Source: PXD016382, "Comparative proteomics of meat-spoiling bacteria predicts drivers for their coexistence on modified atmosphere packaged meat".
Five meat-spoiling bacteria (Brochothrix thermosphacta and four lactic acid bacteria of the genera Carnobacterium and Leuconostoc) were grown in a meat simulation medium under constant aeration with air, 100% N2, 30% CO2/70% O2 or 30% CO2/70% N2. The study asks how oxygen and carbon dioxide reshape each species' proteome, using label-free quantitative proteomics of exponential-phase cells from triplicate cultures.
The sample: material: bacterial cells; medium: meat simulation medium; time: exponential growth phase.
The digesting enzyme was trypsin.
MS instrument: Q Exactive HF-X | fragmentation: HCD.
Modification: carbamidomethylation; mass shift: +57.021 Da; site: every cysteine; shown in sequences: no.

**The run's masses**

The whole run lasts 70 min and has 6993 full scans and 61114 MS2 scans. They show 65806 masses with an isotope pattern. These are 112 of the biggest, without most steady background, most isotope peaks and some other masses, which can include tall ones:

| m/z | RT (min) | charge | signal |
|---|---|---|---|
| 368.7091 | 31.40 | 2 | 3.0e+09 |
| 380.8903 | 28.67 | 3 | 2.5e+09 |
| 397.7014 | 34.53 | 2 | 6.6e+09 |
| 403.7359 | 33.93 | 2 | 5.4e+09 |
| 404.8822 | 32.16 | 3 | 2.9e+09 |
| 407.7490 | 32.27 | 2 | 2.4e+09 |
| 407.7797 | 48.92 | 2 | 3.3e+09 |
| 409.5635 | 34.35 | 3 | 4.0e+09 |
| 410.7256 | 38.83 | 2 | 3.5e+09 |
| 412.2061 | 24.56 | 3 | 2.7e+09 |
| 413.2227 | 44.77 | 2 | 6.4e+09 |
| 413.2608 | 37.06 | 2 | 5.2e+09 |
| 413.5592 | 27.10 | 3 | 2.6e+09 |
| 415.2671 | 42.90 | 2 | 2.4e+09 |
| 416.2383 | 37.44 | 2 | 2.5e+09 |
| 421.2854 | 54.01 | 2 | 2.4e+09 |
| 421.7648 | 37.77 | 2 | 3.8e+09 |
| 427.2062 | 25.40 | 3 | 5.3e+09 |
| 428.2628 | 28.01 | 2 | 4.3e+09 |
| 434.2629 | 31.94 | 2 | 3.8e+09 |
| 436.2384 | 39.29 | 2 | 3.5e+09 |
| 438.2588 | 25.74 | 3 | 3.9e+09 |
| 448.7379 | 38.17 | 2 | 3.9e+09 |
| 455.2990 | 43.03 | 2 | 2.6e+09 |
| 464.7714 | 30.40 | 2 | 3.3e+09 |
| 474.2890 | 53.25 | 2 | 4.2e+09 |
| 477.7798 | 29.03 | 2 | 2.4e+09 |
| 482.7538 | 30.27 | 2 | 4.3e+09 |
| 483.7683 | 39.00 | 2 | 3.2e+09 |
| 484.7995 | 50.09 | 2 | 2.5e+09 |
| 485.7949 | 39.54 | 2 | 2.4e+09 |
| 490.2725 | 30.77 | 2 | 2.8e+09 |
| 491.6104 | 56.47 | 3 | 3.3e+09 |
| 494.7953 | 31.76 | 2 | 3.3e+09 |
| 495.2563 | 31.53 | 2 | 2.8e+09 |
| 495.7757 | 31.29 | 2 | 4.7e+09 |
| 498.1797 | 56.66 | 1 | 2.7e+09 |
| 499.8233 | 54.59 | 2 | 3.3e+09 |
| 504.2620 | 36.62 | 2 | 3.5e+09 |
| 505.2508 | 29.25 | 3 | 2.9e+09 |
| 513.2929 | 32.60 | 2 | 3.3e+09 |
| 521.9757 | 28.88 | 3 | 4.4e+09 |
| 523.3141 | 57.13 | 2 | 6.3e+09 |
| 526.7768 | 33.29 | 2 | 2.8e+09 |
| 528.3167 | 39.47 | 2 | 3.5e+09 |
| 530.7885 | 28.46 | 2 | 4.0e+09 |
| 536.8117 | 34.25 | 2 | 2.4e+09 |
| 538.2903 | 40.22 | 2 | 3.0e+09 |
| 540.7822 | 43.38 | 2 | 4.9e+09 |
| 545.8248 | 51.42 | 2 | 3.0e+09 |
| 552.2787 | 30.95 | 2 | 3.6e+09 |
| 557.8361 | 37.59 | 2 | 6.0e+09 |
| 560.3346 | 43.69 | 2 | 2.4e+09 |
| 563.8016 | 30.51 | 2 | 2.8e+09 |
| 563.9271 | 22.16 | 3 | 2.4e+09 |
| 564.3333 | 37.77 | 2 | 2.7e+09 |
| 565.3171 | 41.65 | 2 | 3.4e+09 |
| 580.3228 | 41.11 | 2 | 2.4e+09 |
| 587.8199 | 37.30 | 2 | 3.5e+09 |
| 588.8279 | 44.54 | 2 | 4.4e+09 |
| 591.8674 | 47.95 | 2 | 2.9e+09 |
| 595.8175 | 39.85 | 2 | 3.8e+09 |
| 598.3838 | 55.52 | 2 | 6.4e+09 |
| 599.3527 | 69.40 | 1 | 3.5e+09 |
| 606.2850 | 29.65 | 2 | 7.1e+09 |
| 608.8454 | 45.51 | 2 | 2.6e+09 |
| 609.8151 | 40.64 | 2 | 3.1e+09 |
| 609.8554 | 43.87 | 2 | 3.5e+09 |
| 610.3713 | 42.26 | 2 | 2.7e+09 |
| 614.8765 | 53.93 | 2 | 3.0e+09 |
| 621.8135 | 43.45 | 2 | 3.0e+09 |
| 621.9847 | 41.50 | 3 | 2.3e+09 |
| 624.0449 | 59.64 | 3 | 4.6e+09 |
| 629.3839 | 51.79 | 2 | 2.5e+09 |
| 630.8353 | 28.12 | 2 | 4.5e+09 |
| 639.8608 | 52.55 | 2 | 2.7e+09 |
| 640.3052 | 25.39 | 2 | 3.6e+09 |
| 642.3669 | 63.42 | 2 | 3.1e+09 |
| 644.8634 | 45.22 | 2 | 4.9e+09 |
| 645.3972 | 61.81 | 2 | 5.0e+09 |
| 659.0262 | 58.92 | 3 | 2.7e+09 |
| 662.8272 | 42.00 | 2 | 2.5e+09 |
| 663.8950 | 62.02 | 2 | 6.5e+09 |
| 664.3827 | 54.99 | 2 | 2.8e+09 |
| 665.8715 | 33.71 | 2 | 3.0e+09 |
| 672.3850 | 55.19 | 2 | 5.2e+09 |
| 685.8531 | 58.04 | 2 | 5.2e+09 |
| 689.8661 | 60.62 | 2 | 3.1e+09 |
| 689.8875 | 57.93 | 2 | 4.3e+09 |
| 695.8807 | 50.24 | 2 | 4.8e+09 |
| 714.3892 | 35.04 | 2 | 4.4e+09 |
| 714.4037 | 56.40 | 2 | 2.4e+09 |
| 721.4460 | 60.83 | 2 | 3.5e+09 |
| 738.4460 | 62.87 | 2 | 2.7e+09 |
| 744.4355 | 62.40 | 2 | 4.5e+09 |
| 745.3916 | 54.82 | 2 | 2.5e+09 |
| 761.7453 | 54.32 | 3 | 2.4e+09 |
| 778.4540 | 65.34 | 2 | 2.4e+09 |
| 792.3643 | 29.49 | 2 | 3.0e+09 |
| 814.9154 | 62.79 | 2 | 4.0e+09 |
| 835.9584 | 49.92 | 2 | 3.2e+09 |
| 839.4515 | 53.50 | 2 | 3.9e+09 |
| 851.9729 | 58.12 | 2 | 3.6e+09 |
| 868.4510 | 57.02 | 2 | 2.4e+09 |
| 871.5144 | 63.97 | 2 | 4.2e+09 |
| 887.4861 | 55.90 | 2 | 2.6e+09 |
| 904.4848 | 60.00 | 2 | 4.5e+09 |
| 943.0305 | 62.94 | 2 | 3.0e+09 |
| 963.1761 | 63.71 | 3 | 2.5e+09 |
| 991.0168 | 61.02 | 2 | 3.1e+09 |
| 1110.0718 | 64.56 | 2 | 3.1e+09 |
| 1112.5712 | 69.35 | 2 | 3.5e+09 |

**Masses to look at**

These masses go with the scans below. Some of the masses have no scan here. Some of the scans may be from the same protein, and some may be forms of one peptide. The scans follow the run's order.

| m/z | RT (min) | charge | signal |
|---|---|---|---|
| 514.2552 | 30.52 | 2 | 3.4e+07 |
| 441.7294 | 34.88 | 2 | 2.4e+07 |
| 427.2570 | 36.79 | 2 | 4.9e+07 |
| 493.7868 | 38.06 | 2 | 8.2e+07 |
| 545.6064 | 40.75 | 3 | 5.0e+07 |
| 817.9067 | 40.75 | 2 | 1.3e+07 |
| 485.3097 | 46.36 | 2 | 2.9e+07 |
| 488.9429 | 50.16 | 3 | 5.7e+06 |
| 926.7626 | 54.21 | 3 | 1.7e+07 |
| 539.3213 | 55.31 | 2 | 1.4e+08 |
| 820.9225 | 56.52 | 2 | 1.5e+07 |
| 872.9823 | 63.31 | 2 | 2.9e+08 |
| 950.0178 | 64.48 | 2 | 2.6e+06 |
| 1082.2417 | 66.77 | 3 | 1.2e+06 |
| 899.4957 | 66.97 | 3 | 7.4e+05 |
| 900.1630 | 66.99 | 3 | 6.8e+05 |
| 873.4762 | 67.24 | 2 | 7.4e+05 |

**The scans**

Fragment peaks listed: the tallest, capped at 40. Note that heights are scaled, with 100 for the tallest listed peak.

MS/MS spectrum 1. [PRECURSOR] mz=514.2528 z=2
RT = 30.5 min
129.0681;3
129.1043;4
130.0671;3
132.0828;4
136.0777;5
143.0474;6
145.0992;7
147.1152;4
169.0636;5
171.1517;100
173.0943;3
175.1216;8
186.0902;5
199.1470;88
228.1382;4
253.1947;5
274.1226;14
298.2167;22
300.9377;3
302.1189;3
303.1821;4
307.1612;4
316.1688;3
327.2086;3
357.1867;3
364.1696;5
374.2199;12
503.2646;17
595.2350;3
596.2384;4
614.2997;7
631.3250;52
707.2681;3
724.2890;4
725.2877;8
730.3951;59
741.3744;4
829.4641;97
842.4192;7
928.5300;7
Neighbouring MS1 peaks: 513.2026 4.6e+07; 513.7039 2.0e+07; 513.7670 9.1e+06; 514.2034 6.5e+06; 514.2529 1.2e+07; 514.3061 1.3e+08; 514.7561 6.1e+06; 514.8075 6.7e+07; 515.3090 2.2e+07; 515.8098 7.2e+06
Possible sequences:
* GQTGTCYLK, high
Source protein: N-acetyltransferase domain-containing protein (CKN69_01220, A0A7Z8G5A2)
Matched peaks: 136.0777 Imm-Y, 147.1152 y1, 169.0636 b2-NH3, 186.0902 b2, 741.3744 y6, 842.4192 y7

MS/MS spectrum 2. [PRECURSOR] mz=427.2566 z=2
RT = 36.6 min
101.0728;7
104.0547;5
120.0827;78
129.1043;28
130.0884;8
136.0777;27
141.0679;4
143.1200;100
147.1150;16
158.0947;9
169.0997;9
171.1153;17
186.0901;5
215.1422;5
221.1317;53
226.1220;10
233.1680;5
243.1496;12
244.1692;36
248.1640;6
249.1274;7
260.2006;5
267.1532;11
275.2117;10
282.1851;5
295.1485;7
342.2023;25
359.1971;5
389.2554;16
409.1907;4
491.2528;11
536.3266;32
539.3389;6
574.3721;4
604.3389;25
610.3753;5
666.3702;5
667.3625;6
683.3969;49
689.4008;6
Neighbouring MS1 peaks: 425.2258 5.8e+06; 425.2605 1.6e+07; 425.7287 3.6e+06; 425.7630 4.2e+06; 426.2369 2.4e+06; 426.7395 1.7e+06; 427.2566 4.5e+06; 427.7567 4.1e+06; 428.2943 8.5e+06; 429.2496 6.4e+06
Possible sequences:
* GLFFNKK, moderate
* GLFGFGKK, very low
Source protein: PTS sugar transporter subunit IIABC (CKN69_02750, A0A2R8A4A2), if the peptide is right
Matched peaks (best match): 120.0827 Imm-F, 129.1043 y1-H2O, 130.0884 y1-NH3, 143.1200 a2, 147.1150 y1, 171.1153 b2, 243.1496 internal NK, 267.1532 internal FF-CO, 275.2117 y2, 295.1485 internal FF, 342.2023 y5++, 389.2554 y3, 409.1907 internal FFN, 536.3266 y4, 666.3702 y5-NH3, 683.3969 y5

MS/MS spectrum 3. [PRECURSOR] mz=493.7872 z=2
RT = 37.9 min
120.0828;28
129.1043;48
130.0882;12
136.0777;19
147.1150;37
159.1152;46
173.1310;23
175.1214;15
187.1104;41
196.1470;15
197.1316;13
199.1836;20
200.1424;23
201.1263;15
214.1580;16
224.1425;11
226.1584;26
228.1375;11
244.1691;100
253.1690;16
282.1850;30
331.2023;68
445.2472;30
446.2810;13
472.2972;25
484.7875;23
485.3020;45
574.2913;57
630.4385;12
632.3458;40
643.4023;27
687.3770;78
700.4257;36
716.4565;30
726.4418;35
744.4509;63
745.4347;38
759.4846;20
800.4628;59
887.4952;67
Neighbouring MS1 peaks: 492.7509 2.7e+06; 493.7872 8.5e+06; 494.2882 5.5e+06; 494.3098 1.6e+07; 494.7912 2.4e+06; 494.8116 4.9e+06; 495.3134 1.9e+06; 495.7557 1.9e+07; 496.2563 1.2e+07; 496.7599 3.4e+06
Possible sequences:
* VSLLENPSK, very high
Source protein: N-acetyltransferase domain-containing protein (CKN69_01220, A0A7Z8G5A2)
Matched peaks: 129.1043 y1-H2O, 130.0882 y1-NH3, 147.1150 y1, 159.1152 a2, 187.1104 b2, 282.1850 b3-H2O, 331.2023 y3, 445.2472 y4, 574.2913 y5, 687.3770 y6, 800.4628 y7, 887.4952 y8

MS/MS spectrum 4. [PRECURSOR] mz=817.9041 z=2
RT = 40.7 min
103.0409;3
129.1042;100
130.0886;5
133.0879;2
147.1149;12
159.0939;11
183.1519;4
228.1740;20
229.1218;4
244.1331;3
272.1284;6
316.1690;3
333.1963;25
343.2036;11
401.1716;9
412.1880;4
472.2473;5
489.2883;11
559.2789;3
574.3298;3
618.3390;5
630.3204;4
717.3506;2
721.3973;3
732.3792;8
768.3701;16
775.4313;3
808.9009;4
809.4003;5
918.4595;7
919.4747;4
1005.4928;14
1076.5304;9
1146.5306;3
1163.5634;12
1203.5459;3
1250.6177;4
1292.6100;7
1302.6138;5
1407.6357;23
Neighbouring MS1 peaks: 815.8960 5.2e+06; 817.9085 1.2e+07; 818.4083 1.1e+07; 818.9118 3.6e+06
Possible sequences:
* VKDESASWNEGVWK, very high
Source protein: N-acetyltransferase domain-containing protein (CKN69_01220, A0A7Z8G5A2)
Matched peaks: 129.1042 y1-H2O, 130.0886 y1-NH3, 147.1149 y1, 159.0939 Imm-W, 228.1740 b2, 244.1331 internal KD, 316.1690 y2-NH3, 333.1963 y2, 343.2036 b3, 472.2473 b4, 489.2883 y4, 559.2789 b5, 618.3390 y5, 630.3204 b6, 717.3506 b7, 732.3792 y6, 768.3701 y13++, 808.9009 p-H2O++, 809.4003 p-H2O++ 13C, 918.4595 y7, 1005.4928 y8, 1076.5304 y9, 1146.5306 y10-NH3, 1163.5634 y10, 1203.5459 b11, 1292.6100 y11, 1302.6138 b12, 1407.6357 y12

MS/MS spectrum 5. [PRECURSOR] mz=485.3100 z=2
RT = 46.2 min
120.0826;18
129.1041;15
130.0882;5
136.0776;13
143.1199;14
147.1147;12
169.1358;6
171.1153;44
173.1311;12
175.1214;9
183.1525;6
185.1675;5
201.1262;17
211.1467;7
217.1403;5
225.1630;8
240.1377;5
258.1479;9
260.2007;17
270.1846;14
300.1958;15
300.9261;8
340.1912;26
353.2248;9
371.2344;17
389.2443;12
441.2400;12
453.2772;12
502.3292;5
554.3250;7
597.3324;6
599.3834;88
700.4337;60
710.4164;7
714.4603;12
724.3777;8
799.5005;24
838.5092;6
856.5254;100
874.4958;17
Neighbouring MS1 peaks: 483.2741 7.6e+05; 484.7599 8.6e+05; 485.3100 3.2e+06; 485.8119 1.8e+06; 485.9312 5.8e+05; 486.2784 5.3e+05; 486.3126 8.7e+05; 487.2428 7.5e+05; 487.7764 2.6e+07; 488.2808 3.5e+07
Possible sequences:
* IGVTPIEIK, very high
Source protein: Carboxymuconolactone decarboxylase family protein (CKN69_06390, A0A2R8A2S7)
Matched peaks: 129.1041 y1-H2O, 130.0882 y1-NH3, 143.1199 a2, 147.1147 y1, 171.1153 b2, 173.1311 internal VT-CO, 183.1525 internal PI-CO, 201.1262 internal VT, 211.1467 internal PI, 240.1377 internal GVT-H2O, 258.1479 internal GVT, 260.2007 y2, 270.1846 b3, 300.1958 y5++, 340.1912 internal PIE, 353.2248 b4-H2O, 371.2344 b4, 389.2443 y3, 441.2400 internal TPIE, 453.2772 internal PIEI, 502.3292 y4, 599.3834 y5, 700.4337 y6, 710.4164 b7, 799.5005 y7, 838.5092 y8-H2O, 856.5254 y8

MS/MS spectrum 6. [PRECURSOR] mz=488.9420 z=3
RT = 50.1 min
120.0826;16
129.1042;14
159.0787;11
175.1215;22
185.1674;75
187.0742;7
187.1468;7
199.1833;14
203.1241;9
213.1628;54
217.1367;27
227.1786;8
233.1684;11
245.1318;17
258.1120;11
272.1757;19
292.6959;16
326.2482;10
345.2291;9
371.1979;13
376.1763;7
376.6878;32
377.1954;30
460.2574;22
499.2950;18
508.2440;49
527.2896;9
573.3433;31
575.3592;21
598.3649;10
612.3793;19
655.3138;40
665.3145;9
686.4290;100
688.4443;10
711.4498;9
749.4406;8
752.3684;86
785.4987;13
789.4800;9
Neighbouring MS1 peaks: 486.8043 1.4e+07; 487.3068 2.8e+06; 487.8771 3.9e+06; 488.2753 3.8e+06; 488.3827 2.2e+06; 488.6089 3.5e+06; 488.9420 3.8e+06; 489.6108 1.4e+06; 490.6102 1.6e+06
Possible sequences:
* IKQEIVPFMMAR via the M+2 peak, very high
Source protein: N-acetyltransferase domain-containing protein (CKN69_01220, A0A7Z8G5A2)
Matched peaks: 120.0826 Imm-F, 175.1215 y1, 371.1979 internal QEI, 376.1763 internal PFM, 376.6878 y6++, 499.2950 b4, 508.2440 y4, 612.3793 b5, 655.3138 y5, 711.4498 b6, 752.3684 y6

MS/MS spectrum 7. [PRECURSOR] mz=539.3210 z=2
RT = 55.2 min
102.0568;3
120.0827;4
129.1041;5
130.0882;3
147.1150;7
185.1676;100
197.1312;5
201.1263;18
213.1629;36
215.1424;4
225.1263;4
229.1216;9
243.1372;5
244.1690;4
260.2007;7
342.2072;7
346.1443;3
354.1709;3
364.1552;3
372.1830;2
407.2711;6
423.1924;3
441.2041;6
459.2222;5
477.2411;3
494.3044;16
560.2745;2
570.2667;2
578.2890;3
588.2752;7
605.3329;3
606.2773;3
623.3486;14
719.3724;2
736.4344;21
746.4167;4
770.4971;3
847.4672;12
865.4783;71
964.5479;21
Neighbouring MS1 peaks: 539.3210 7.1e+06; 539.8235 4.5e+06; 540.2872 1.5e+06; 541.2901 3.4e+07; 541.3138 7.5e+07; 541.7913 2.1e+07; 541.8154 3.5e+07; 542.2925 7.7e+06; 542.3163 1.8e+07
Possible sequences:
* IVEIESFLK, very high
Source protein: N-acetyltransferase domain-containing protein (CKN69_01220, A0A7Z8G5A2)
Matched peaks: 102.0568 Imm-E, 120.0827 Imm-F, 129.1041 y1-H2O, 130.0882 y1-NH3, 147.1150 y1, 185.1676 a2, 201.1263 internal VE-CO, 213.1629 b2, 215.1424 internal EI-CO, 225.1263 internal EI-H2O, 229.1216 internal VE, 243.1372 internal EI, 260.2007 y2, 342.2072 b3, 346.1443 internal ESF-H2O, 354.1709 internal EIE-H2O, 364.1552 internal ESF, 372.1830 internal EIE, 407.2711 y3, 477.2411 internal IESF, 494.3044 y4, 605.3329 y5-H2O, 623.3486 y5, 736.4344 y6, 847.4672 y7-H2O, 865.4783 y7, 964.5479 y8

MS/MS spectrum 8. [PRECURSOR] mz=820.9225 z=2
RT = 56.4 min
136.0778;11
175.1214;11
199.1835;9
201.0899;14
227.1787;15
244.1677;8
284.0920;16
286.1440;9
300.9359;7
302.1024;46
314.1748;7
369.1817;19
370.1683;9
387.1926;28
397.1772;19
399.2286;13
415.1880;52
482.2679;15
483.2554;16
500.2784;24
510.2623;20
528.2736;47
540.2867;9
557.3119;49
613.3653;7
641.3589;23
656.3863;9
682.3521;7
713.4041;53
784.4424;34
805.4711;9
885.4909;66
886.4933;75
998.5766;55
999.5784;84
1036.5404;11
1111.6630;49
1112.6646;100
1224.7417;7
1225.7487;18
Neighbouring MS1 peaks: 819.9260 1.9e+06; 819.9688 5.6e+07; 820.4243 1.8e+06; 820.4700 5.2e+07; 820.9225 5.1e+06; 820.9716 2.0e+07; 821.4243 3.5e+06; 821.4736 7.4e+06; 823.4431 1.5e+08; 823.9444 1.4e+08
Possible sequences:
* EAIYQCAPFIGFPK, high
Source protein: Carboxymuconolactone decarboxylase family protein (CKN69_06390, A0A2R8A2S7)
Matched peaks: 136.0778 Imm-Y, 201.0899 b2, 244.1677 y2, 314.1748 b3, 510.2623 y9-NH3++, 805.4711 y7, 1036.5404 y9

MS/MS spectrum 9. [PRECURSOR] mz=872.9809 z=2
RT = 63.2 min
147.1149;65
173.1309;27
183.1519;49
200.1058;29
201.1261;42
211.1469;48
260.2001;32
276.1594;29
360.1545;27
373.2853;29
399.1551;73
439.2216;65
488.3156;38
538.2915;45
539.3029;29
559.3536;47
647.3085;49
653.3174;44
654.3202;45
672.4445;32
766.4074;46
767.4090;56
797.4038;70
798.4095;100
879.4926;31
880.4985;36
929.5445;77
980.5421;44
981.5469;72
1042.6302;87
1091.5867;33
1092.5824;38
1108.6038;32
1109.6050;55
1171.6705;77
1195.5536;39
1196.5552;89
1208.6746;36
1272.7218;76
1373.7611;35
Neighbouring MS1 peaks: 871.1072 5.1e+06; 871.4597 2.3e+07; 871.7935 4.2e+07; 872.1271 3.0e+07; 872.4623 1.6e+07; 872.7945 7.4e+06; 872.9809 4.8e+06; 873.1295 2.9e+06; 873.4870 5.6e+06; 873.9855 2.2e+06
Possible sequences:
* ISGNTTELEQLADLLK, very high
Source protein: N-acetyltransferase domain-containing protein (CKN69_01220, A0A7Z8G5A2)
Matched peaks: 147.1149 y1, 173.1309 a2, 201.1261 b2, 260.2001 y2, 360.1545 internal SGNT, 373.2853 y3, 488.3156 y4, 559.3536 y5, 672.4445 y6, 798.4095 b8-H2O, 929.5445 y8, 1042.6302 y9, 1171.6705 y10, 1272.7218 y11, 1373.7611 y12
Apparently also in the isolation window: AQTPHYVPADDPLVQTLLDVYEK (3+, m/z 871.45): 200.1058 b2, 276.1594 y2, 439.2216 y3, 538.2915 y4, 766.4074 y6, 797.4038 b7, 879.4926 y7, 980.5421 y8, 1108.6038 y9, 1195.5536 b11

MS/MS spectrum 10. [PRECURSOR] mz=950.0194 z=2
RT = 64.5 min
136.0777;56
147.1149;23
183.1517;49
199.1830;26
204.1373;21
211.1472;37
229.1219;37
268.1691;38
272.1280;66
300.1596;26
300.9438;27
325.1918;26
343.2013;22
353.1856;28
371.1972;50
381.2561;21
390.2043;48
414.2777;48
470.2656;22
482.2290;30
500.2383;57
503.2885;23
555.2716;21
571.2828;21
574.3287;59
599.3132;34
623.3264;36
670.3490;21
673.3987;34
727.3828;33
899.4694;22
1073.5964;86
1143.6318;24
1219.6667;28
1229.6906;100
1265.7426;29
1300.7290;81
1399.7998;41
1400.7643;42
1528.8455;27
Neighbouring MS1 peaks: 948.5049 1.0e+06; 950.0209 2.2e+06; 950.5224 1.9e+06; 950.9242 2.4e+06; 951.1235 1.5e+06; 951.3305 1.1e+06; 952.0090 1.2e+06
Possible sequences:
* EAAVEVAGVSEALVAIADGK, very high
Source protein: PTS sugar transporter subunit IIABC (CKN69_02750, A0A2R8A4A2)
Matched peaks: 147.1149 y1, 204.1373 y2, 229.1219 internal VE, 272.1280 b3, 300.1596 internal AVE, 343.2013 a4, 353.1856 b4-H2O, 371.1972 b4, 390.2043 y4, 482.2290 b5-H2O, 500.2383 b5, 503.2885 y5, 574.3287 y6, 599.3132 b6, 670.3490 b7, 673.3987 y7, 1073.5964 y11, 1229.6906 y13, 1300.7290 y14, 1399.7998 y15, 1528.8455 y16

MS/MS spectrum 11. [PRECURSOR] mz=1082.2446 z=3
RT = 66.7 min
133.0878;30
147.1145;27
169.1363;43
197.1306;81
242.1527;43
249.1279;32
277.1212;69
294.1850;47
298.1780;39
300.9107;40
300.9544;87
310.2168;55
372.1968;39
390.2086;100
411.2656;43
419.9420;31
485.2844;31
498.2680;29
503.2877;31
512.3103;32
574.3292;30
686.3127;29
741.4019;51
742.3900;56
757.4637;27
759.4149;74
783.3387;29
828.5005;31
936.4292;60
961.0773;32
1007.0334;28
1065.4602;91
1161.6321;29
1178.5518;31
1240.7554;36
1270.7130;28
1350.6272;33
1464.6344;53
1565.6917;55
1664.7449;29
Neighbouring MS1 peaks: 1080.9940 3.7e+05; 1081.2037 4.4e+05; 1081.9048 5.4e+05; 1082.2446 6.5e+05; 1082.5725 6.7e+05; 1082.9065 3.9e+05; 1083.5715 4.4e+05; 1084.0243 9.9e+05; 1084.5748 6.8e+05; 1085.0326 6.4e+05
Possible sequences:
* EFLIANAPSIITPVIVTN[Deamidated]GNIESYNYDFK via the M+1 peak, moderate
* EFLIANAPSIITPVIVTNGN[Deamidated]IESYNYDFK via the M+1 peak, very low
Source protein: PTS sugar transporter subunit IIABC (CKN69_02750, A0A2R8A4A2)
Matched peaks (best match): 147.1145 y1, 169.1363 internal PV-CO, 197.1306 internal PV, 249.1279 a2, 277.1212 b2, 294.1850 y2, 298.1780 internal PSI, 310.2168 internal PVI, 372.1968 b3-H2O, 390.2086 b3, 411.2656 internal PSII, 485.2844 b4-H2O, 503.2877 b4, 512.3103 internal PSIIT, 574.3292 b5, 686.3127 y5, 741.4019 b7-H2O, 742.3900 b7-NH3, 759.4149 b7, 783.3387 y13++, 936.4292 y7, 1065.4602 y8, 1178.5518 y9, 1270.7130 b12, 1464.6344 y12, 1565.6917 y13, 1664.7449 y14

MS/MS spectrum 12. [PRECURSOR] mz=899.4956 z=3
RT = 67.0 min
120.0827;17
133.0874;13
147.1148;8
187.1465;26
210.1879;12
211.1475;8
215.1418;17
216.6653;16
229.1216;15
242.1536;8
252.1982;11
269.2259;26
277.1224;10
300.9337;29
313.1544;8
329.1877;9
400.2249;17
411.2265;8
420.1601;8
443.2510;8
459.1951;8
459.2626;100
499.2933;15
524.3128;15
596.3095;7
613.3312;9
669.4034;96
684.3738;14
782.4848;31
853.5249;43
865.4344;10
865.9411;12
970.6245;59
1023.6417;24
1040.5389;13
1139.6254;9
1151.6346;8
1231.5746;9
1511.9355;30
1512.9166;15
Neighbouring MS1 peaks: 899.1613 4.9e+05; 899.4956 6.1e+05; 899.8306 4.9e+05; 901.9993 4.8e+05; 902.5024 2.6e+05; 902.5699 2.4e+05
Possible sequences:
* TLNAVNAINEVFEEQGIALPLPSQK via the M+1 peak, very high
Source protein: Carboxymuconolactone decarboxylase family protein (CKN69_06390, A0A2R8A2S7)
Matched peaks: 120.0827 Imm-F, 147.1148 y1, 187.1465 a2, 211.1475 internal LP, 215.1418 b2, 229.1216 internal EV, 242.1536 internal GIA, 277.1224 internal FE, 313.1544 internal PSQ, 329.1877 b3, 400.2249 b4, 459.2626 y4, 499.2933 b5, 596.3095 b6-NH3, 613.3312 b6, 669.4034 y6, 684.3738 b7, 782.4848 y7, 853.5249 y8, 1023.6417 y10, 1040.5389 b10, 1139.6254 b11

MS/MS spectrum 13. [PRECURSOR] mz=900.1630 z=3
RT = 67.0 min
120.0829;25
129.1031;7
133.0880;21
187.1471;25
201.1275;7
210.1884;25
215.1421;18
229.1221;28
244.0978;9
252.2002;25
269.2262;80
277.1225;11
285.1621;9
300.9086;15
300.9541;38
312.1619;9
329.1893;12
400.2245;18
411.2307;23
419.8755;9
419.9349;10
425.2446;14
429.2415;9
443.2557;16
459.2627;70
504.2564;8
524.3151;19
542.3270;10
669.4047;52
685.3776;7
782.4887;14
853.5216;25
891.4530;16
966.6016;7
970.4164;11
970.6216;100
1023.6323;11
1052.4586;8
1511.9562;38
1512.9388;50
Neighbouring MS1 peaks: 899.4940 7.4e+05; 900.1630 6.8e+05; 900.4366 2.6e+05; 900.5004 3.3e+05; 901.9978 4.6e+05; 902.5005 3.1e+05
Possible sequences:
* TLNAVNAINEVFEEQGIALPLPSQK via the M+3 peak, moderate
* TLNAVNAIN[Deamidated]EVFEEQGIALPLPSQK via the M+2 peak, very low
* TLNAVN[Deamidated]AINEVFEEQGIALPLPSQK via the M+2 peak, very low
Source protein: Carboxymuconolactone decarboxylase family protein (CKN69_06390, A0A2R8A2S7)
Matched peaks (best match): 120.0829 Imm-F, 129.1031 y1-H2O, 187.1471 a2, 215.1421 b2, 285.1621 internal NAV, 312.1619 b3-NH3, 329.1893 b3, 400.2245 b4, 459.2627 y4, 669.4047 y6, 782.4887 y7, 853.5216 y8, 1023.6323 y10

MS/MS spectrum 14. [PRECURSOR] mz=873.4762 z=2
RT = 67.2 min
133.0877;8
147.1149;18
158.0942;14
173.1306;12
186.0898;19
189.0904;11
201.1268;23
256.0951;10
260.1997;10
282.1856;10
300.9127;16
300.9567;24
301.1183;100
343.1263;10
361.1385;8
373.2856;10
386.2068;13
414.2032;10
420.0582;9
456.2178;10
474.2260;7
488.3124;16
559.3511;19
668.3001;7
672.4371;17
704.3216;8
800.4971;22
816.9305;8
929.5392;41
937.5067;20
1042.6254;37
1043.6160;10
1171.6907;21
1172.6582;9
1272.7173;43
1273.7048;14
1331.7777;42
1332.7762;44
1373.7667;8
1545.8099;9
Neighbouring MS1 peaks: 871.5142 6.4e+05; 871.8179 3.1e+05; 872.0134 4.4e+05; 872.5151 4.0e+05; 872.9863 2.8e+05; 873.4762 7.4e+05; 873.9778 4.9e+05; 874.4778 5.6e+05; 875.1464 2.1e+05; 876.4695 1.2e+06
Compared with scan 9, this peptide measures about 0.99 Da heavier. Recurring here: that scan's y3, y4, y5, y6, y8, y9, y11 and y12.
Possible sequences:
* ISGN[Deamidated]TTELEQLADLLK, high
Source protein: N-acetyltransferase domain-containing protein (CKN69_01220, A0A7Z8G5A2)
Matched peaks: 147.1149 y1, 173.1306 a2, 201.1268 b2, 260.1997 y2, 361.1385 internal SGN[Deamidated]T, 373.2856 y3, 456.2178 b5-H2O, 474.2260 b5, 488.3124 y4, 559.3511 y5, 672.4371 y6, 704.3216 b7, 800.4971 y7, 816.9305 y15++, 929.5392 y8, 1042.6254 y9, 1272.7173 y11, 1373.7667 y12, 1545.8099 y14

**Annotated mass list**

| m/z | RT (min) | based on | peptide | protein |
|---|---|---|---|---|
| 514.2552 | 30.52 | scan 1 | GQTGTCYLK | N-acetyltransferase domain-containing protein (A0A7Z8G5A2) |
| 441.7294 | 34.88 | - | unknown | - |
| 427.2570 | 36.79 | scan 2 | GLFFNKK (uncertain) | PTS sugar transporter subunit IIABC (A0A2R8A4A2), if the peptide is right |
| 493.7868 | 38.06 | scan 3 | VSLLENPSK | N-acetyltransferase domain-containing protein (A0A7Z8G5A2) |
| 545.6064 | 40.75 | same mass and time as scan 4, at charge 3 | VKDESASWNEGVWK | N-acetyltransferase domain-containing protein (A0A7Z8G5A2) |
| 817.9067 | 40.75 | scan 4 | VKDESASWNEGVWK | N-acetyltransferase domain-containing protein (A0A7Z8G5A2) |
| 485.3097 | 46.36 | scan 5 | IGVTPIEIK | Carboxymuconolactone decarboxylase family protein (A0A2R8A2S7) |
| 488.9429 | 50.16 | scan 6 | IKQEIVPFMMAR via the M+2 peak | N-acetyltransferase domain-containing protein (A0A7Z8G5A2) |
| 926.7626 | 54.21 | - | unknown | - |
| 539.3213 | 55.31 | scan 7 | IVEIESFLK | N-acetyltransferase domain-containing protein (A0A7Z8G5A2) |
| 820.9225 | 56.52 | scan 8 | EAIYQCAPFIGFPK | Carboxymuconolactone decarboxylase family protein (A0A2R8A2S7) |
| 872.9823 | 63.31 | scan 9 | ISGNTTELEQLADLLK | N-acetyltransferase domain-containing protein (A0A7Z8G5A2) |
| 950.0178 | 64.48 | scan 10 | EAAVEVAGVSEALVAIADGK | PTS sugar transporter subunit IIABC (A0A2R8A4A2) |
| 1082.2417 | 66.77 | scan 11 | EFLIANAPSIITPVIVTN[Deamidated]GNIESYNYDFK via the M+1 peak (uncertain) | PTS sugar transporter subunit IIABC (A0A2R8A4A2) |
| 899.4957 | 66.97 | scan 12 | TLNAVNAINEVFEEQGIALPLPSQK via the M+1 peak | Carboxymuconolactone decarboxylase family protein (A0A2R8A2S7) |
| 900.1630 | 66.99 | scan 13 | TLNAVNAINEVFEEQGIALPLPSQK via the M+3 peak (uncertain) | Carboxymuconolactone decarboxylase family protein (A0A2R8A2S7) |
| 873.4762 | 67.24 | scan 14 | ISGN[Deamidated]TTELEQLADLLK | N-acetyltransferase domain-containing protein (A0A7Z8G5A2) |

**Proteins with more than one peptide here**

- Scans 1, 3, 4, 6, 7, 9 and 14: 6 peptides of N-acetyltransferase domain-containing protein (CKN69_01220, A0A7Z8G5A2). These scans cover residues 269-289, 296-318, 328-336 and 369-384 of its 394 residues.
- Scans 5, 8, 12 and 13: 3 peptides of Carboxymuconolactone decarboxylase family protein (CKN69_06390, A0A2R8A2S7). These scans cover residues 78-125 of its 246 residues.
- Scans 10 and 11: 2 peptides of PTS sugar transporter subunit IIABC (CKN69_02750, A0A2R8A4A2). These scans cover residues 11-30 and 126-154 of its 172 residues. Scan 2 may belong here too.